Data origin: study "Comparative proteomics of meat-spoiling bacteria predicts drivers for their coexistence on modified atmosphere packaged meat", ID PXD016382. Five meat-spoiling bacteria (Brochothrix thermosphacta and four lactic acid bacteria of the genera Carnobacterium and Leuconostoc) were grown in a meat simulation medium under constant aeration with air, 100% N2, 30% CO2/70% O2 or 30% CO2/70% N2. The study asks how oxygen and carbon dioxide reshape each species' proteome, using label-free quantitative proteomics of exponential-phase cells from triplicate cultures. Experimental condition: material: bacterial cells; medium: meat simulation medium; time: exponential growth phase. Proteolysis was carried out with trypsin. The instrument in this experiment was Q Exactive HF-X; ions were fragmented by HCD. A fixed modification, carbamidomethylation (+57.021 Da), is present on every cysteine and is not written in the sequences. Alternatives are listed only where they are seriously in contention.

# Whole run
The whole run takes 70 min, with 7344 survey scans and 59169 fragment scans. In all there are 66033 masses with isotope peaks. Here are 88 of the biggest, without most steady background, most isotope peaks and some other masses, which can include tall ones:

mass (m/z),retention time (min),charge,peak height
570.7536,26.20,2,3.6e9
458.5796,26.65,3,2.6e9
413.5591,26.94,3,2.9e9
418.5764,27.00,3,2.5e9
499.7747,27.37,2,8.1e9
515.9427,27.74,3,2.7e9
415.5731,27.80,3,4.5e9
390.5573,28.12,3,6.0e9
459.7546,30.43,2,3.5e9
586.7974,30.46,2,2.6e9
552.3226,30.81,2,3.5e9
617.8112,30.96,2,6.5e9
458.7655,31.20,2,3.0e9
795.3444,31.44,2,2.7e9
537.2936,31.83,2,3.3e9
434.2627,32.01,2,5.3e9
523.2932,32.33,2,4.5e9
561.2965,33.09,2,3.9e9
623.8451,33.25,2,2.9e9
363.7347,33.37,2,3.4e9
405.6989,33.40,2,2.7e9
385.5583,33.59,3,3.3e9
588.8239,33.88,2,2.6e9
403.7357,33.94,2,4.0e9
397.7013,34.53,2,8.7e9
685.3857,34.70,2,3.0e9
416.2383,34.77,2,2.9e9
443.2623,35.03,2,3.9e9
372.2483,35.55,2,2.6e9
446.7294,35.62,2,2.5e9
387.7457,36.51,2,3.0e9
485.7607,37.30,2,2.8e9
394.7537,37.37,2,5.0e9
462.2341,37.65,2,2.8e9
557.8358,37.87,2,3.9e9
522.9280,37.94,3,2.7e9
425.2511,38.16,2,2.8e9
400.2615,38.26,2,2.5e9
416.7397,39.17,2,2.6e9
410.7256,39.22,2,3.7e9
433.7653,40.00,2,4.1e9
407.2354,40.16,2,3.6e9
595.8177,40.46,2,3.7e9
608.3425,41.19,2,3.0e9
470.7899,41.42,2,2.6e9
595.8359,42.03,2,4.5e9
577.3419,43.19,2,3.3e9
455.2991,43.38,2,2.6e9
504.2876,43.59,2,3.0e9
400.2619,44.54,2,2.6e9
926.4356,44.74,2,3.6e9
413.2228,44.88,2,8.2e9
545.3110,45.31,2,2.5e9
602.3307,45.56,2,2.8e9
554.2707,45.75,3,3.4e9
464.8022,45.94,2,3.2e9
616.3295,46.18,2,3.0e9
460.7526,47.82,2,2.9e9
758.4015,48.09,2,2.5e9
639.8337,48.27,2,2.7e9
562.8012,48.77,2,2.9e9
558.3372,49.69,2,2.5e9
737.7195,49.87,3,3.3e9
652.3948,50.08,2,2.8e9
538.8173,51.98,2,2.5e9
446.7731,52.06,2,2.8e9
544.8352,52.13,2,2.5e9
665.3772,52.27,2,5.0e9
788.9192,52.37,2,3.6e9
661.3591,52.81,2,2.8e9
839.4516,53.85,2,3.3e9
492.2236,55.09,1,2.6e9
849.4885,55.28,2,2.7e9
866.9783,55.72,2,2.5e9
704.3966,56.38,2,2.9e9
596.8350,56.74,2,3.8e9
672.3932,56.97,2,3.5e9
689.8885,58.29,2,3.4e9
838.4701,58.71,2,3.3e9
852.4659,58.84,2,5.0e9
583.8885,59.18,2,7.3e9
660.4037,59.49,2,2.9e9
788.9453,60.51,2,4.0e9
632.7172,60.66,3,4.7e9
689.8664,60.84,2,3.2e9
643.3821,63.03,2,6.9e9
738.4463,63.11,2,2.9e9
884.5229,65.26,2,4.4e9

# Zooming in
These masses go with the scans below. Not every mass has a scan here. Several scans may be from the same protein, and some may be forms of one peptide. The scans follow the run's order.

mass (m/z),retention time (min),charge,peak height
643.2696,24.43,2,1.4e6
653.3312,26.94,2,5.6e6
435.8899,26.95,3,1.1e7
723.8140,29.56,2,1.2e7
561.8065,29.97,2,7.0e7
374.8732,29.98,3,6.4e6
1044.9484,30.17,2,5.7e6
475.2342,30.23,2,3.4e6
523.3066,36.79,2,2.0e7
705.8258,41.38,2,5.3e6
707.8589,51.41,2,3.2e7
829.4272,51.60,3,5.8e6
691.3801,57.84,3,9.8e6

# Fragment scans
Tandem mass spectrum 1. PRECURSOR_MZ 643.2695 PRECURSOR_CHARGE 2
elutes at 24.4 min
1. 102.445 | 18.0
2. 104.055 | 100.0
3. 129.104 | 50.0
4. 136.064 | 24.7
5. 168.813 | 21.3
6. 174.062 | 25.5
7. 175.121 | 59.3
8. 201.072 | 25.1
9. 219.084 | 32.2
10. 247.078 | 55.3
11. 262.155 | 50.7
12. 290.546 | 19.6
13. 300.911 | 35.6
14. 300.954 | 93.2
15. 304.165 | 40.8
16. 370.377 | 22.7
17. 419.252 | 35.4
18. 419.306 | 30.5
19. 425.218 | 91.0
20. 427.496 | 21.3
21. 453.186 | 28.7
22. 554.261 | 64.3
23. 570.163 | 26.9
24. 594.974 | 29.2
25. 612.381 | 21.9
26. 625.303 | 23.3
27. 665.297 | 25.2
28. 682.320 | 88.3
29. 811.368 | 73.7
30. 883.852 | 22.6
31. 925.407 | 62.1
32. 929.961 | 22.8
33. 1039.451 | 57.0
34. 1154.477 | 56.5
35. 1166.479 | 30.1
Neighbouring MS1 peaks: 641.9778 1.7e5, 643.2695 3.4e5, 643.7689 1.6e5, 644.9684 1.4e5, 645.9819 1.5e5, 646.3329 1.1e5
Ions assigned: y1 +R = 175.121 | y2 +S = 262.155 | y3 +Y = 425.218 | y4 +E = 554.261 | y5 +Q = 682.320 | y6 +E = 811.368 | y7 +N = 925.407 | y8 +N = 1039.451 | y9 +D = 1154.477 | b2 +MD = 247.078 | y5-NH3 = 665.297 | a2 = 219.084 | imm. M = 104.055
Proposed sequence: MDNNEQEYSR (confident)

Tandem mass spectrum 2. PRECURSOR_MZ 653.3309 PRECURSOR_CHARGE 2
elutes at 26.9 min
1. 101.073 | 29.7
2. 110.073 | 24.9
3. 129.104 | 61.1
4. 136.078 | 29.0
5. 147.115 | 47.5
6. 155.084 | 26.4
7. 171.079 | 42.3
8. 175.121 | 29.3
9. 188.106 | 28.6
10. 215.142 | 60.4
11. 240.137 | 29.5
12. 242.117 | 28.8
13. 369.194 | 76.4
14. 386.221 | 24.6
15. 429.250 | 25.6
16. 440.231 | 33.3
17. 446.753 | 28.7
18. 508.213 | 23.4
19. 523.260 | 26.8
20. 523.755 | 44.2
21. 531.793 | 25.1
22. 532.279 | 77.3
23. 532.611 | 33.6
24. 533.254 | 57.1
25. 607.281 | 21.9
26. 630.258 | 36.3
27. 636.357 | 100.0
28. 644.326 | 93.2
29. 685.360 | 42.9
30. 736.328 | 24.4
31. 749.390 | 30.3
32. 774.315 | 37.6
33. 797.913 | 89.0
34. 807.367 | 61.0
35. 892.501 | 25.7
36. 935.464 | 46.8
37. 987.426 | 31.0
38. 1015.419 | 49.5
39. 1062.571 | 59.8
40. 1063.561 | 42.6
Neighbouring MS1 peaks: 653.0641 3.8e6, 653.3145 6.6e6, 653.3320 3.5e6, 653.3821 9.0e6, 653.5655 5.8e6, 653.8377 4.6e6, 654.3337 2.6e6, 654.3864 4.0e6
Ions assigned: y1 +K = 147.115 | y5 = 607.281 | y6 +E = 736.328 | y7 +A = 807.367 | y8 +K = 935.464 | y1-H2O = 129.104 | y9-H2O^2 = 523.260 | y9-NH3^2 = 523.755 | a2 = 215.142 | precursor-H2O^2 = 644.326 | imm. Q = 101.073
Proposed sequence: EIQKAEAEMEK (confident)

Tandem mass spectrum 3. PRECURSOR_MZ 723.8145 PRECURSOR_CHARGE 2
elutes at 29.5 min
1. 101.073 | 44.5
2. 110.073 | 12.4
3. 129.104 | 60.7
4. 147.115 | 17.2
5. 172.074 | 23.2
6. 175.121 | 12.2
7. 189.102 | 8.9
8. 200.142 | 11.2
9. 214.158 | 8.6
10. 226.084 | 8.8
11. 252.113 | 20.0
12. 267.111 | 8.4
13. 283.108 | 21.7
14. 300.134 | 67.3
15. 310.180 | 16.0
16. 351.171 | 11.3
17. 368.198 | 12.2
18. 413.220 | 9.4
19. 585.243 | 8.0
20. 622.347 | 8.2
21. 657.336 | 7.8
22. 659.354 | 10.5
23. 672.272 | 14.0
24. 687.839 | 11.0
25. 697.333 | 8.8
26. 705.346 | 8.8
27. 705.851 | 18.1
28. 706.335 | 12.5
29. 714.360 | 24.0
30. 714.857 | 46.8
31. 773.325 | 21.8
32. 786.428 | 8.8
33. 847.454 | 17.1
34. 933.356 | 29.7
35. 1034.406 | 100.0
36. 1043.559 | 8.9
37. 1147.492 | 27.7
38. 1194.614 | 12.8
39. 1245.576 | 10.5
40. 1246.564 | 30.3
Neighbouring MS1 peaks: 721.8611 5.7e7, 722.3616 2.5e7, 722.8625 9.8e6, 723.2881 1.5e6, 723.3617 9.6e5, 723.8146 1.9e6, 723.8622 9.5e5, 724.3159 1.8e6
Ions assigned: y1 +K = 147.115 | y2 +Y = 310.180 | y4 +CD = 585.243 | y5 +S = 672.272 | y6 +T = 773.325 | y7 +C = 933.356 | y8 +T = 1034.406 | y9 +I = 1147.492 | b2 +GN = 172.074 | b3 +Q = 300.134 | b4 +I = 413.220 | y1-H2O = 129.104 | b3-NH3 = 283.108 | imm. Q = 101.073
Proposed sequence: GNQITCTSCDYK (confident)

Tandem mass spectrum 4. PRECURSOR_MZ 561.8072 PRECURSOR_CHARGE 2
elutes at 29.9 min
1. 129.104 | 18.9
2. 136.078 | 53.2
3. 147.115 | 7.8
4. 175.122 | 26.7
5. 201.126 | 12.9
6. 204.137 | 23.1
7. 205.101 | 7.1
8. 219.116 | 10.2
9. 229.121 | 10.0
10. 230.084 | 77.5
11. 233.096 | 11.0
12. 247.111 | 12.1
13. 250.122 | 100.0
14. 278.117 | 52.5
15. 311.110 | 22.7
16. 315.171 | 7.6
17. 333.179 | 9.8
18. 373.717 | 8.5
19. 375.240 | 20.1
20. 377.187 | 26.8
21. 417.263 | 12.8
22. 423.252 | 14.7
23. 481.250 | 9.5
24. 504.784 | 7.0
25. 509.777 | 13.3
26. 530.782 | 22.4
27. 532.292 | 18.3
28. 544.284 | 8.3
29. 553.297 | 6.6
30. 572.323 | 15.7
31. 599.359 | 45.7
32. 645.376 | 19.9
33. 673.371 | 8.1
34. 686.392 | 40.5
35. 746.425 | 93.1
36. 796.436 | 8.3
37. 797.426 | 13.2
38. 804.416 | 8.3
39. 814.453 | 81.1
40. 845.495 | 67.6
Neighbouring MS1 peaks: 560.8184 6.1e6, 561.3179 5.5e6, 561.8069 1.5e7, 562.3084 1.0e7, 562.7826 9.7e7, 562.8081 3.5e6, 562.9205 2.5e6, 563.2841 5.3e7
Ions assigned: y1 +R = 175.122 | y3 +NK = 417.263 | y4 +D = 532.292 | y5 +L = 645.376 | y6 +T = 746.425 | y6^2 = 373.717 | y7 +V = 845.495 | y7^2 = 423.252 | y8^2 +Y = 504.784 | b2 +NY = 278.117 | b3 +V = 377.187 | a2 = 250.122 | precursor-NH3^2 = 553.297 | VT internal = 201.126 | LD internal = 229.121 | imm. Y = 136.078
Proposed sequence: NYVTLDNKR (confident)

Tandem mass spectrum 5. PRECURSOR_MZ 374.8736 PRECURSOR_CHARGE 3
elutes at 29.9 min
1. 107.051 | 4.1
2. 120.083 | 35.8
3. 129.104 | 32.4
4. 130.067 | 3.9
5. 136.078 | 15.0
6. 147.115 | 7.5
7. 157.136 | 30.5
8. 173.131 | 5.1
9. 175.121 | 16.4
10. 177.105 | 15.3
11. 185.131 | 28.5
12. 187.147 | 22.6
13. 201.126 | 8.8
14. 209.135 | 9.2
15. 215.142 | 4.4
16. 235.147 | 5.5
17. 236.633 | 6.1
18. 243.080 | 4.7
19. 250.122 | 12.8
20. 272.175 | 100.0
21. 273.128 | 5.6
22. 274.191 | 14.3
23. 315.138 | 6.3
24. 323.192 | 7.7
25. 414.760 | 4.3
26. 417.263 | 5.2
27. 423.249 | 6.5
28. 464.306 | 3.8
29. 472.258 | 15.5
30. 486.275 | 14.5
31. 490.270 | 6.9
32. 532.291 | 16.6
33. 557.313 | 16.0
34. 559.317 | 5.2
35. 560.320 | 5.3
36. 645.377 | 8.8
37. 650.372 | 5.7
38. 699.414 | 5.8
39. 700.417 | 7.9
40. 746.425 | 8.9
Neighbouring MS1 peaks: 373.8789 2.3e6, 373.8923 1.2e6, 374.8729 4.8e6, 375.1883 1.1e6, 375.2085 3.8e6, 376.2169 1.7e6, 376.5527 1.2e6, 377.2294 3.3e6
The same neutral mass as scan 4, in a different charge state and at about the same time. Recurring here: scan 4's y1, y3, y4, y5, y6 and y7^2.
Ions assigned: y1 +R = 175.121 | y3 +NK = 417.263 | y3^2 = 209.135 | y4 +D = 532.291 | y5 +L = 645.377 | y5^2 = 323.192 | y6 +T = 746.425 | y7^2 +V = 423.249 | a2 = 250.122 | imm. Y = 136.078
Proposed sequence: NYVTLDNKR (confident)

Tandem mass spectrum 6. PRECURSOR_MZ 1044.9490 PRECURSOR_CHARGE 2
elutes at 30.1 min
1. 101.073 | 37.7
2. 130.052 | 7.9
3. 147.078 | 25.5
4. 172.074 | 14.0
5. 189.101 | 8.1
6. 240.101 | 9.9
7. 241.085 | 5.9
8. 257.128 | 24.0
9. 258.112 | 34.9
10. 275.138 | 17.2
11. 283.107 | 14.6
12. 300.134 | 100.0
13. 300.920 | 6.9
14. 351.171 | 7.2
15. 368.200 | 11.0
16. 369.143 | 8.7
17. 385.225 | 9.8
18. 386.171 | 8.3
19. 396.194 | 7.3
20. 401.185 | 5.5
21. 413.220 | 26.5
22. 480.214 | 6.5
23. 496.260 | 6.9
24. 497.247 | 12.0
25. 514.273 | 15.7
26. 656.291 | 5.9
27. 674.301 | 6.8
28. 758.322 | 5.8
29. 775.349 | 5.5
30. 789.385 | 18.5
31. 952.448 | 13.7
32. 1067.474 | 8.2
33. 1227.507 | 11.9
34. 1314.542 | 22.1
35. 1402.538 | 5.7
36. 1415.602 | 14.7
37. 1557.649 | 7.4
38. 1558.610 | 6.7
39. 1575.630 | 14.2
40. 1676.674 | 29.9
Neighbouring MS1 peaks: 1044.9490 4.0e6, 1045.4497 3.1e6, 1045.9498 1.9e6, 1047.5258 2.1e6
Compared with scan 3, this peptide measures about 642.27 Da heavier. Shared peaks include that scan's b2, b3 and b4. Shifted by that mass: that scan's y1 to 789.385 (y6 here), y2 to 952.448 (y7 here), y4 to 1227.507 (y9 here), y5 to 1314.542 (y10 here), y6 to 1415.602 (y11 here).
Ions assigned: y1 +Q = 147.078 | y2 +Q = 275.138 | y6 = 789.385 | y7 +Y = 952.448 | y8 +D = 1067.474 | y9 +C = 1227.507 | y10 +S = 1314.542 | y11 +T = 1415.602 | y12 +C = 1575.630 | y13 +T = 1676.674 | b2 +GN = 172.074 | b3 +Q = 300.134 | b4 +I = 413.220 | b5 +T = 514.273 | b6 +C = 674.301 | b7 +T = 775.349 | b13 = 1557.649 | y1-NH3 = 130.052 | y2-H2O = 257.128 | y2-NH3 = 258.112 | y3-H2O = 386.171 | y12-NH3 = 1558.610 | b3-NH3 = 283.107 | b4-NH3 = 396.194 | b5-H2O = 496.260 | b5-NH3 = 497.247 | b6-H2O = 656.291 | b7-NH3 = 758.322 | a4 = 385.225 | imm. Q = 101.073
Proposed sequence: GNQITCTSCDYKEQEQQ (confident)

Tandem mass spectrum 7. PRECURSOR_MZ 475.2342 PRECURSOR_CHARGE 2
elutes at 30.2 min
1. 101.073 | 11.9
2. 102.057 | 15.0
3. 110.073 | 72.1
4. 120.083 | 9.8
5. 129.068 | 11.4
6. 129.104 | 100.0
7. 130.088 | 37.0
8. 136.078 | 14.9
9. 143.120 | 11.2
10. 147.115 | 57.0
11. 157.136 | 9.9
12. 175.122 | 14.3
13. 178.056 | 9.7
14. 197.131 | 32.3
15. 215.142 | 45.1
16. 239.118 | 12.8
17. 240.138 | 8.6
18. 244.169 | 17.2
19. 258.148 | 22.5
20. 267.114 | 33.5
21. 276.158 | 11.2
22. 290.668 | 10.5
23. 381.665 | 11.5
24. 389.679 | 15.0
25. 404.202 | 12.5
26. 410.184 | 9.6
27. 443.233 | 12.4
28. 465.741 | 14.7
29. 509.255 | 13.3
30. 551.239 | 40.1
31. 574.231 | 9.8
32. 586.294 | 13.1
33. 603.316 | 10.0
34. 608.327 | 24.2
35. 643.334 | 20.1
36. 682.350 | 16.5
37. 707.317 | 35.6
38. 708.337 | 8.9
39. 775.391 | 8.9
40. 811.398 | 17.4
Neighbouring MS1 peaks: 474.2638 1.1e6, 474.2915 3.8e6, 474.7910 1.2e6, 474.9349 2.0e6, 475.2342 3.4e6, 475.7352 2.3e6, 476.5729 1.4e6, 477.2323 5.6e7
Ions assigned: y1 +K = 147.115 | y2 +P = 244.169 | y3 +C = 404.202 | y4 +M[Oxidation] = 551.239 | y1-H2O = 129.104 | y1-NH3 = 130.088 | y6-CH4SO = 643.334 | a1 = 102.057 | a2 = 215.142 | precursor-CH4SO^2 = 443.233
Proposed sequence: EIGVM[Oxidation]CPK (confident)

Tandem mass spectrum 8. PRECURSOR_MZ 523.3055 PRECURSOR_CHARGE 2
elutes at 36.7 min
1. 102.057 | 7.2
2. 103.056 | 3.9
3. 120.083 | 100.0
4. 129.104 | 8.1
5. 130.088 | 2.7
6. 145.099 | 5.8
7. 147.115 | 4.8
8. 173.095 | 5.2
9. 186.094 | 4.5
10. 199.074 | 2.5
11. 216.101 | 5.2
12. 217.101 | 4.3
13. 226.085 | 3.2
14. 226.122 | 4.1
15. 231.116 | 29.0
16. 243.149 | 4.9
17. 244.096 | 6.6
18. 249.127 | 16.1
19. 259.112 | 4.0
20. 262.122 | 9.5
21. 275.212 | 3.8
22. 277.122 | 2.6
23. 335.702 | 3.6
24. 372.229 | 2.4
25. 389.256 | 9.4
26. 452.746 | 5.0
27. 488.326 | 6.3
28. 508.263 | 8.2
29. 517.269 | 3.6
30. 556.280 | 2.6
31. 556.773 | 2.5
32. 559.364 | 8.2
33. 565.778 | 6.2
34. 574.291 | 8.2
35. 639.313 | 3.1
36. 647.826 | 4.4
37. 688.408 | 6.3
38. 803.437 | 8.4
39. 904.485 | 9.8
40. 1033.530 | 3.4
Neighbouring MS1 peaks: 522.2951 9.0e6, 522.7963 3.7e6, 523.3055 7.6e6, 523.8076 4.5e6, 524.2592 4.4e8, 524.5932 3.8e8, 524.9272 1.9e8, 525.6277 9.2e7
Ions assigned: y1 +K = 147.115 | b2 +TA = 173.095 | y1-NH3 = 130.088 | a2 = 145.099
Proposed sequence: TAELTAAIQK (tentative)

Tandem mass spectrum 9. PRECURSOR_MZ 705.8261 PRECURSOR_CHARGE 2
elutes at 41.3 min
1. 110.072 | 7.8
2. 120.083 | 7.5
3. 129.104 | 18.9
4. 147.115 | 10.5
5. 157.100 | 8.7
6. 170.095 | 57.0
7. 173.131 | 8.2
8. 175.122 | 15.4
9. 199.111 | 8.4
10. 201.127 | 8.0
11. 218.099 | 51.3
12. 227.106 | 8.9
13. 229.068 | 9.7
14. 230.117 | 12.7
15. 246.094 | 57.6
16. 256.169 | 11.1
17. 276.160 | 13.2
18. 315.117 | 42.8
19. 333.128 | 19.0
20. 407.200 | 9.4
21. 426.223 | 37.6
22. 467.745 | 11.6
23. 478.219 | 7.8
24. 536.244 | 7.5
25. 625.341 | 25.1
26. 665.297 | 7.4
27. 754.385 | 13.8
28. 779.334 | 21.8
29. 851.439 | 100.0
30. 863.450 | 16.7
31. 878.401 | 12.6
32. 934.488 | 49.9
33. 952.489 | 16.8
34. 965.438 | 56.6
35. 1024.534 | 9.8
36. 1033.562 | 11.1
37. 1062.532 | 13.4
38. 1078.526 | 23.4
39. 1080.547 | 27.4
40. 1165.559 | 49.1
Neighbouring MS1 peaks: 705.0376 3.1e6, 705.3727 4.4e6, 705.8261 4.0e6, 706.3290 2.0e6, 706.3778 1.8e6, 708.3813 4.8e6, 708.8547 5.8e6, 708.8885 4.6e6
Ions assigned: y1 +K = 147.115 | y2 +E = 276.160 | y3 +M = 407.200 | y4 +E = 536.244 | y5 +E = 665.297 | y6 +N = 779.334 | y7 +V = 878.401 | y8 +S = 965.438 | y9 +I = 1078.526 | y10 +S = 1165.559 | b2 +NM = 246.094 | b3 +S = 333.128 | y1-H2O = 129.104 | b2-NH3 = 229.068 | b3-H2O = 315.117 | a2 = 218.099 | SI-CO internal = 173.131 | SI internal = 201.127
Proposed sequence: NMSISVNEEMEK (confident)

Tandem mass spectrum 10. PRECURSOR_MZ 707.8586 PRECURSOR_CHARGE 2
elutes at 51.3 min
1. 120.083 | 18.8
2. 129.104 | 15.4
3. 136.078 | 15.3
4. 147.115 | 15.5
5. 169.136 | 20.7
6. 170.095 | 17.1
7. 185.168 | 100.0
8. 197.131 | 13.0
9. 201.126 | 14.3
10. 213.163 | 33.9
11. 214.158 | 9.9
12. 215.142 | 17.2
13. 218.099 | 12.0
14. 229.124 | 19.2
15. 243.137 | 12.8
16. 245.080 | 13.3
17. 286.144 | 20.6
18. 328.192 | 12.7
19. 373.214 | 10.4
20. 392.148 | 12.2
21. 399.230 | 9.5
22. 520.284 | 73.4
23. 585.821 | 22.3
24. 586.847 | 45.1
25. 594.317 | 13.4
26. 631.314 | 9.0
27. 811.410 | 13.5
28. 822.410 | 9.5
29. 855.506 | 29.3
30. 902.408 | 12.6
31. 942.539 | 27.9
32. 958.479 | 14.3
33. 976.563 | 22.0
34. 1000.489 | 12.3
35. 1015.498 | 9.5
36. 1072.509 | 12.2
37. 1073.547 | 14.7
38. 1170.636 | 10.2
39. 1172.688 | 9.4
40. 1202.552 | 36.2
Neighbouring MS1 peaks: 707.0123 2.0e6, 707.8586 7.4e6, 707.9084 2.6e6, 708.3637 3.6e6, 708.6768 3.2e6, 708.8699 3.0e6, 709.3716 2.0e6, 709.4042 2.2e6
Ions assigned: y1 +K = 147.115 | y4 +PFE = 520.284 | y6 +YQ = 811.410 | y7 +F = 958.479 | y9 +DE = 1202.552 | b2 +VI = 213.163 | b3 +D = 328.192 | y1-H2O = 129.104 | y5-NH3 = 631.314 | a2 = 185.168 | ID-CO internal = 201.126 | ID internal = 229.124 | DE internal = 245.080 | DEF internal = 392.148 | imm. F = 120.083 | imm. Y = 136.078
Proposed sequence: VIDEFYQPFEK (confident)

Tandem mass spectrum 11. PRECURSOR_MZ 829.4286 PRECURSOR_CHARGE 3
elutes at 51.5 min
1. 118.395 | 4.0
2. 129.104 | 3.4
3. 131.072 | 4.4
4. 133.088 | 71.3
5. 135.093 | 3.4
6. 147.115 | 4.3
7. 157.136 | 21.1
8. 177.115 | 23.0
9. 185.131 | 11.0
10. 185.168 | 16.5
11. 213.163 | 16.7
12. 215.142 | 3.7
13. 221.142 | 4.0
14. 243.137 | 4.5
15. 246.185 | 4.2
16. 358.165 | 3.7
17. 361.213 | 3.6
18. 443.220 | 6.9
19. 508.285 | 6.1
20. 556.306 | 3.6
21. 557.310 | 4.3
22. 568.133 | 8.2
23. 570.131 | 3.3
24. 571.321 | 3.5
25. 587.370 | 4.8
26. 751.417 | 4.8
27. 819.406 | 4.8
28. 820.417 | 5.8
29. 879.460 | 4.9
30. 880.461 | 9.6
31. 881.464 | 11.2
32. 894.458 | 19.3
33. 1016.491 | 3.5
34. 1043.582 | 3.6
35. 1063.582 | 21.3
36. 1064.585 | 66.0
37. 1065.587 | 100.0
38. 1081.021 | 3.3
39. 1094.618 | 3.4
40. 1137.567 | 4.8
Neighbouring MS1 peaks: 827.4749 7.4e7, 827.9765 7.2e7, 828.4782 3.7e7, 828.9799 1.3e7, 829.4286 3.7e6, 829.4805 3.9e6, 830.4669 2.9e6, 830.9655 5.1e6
Ions assigned: y1 +K = 147.115 | y5 = 587.370 | y16^2 = 894.458 | y18^2 +DE = 1016.491 | y19^2 +E = 1081.021 | y20^2 +I = 1137.567 | b2 +IV = 213.163 | y1-H2O = 129.104 | a2 = 185.168
Proposed sequence: IVIEDEPAGIDCELCGKPMVIK (fairly confident)

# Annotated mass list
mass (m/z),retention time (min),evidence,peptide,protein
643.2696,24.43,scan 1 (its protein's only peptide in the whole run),MDNNEQEYSR,Ribonuclease G (A0A1D2LAE1) (rests on one peptide)
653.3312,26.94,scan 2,EIQKAEAEMEK,topA
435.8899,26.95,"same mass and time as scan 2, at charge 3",EIQKAEAEMEK,topA
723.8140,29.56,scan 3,GNQITCTSCDYK,topA
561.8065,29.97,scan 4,NYVTLDNKR,topA
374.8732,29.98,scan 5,NYVTLDNKR,topA
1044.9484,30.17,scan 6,GNQITCTSCDYKEQEQQ,topA
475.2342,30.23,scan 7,EIGVM[Oxidation]CPK,topA
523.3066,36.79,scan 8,TAELTAAIQK (uncertain),"rnyA, if the peptide is right"
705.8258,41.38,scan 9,NMSISVNEEMEK,rnyA
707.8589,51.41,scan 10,VIDEFYQPFEK,topA
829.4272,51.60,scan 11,IVIEDEPAGIDCELCGKPMVIK,topA
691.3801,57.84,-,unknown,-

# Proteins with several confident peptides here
- Scans 2, 3, 4, 5, 6, 7, 10 and 11: 7 peptides of DNA topoisomerase 1 (topA, A0A1D2KVS2). These scans cover residues 491-499, 546-589, 614-621 and 676-692 of its 692 residues.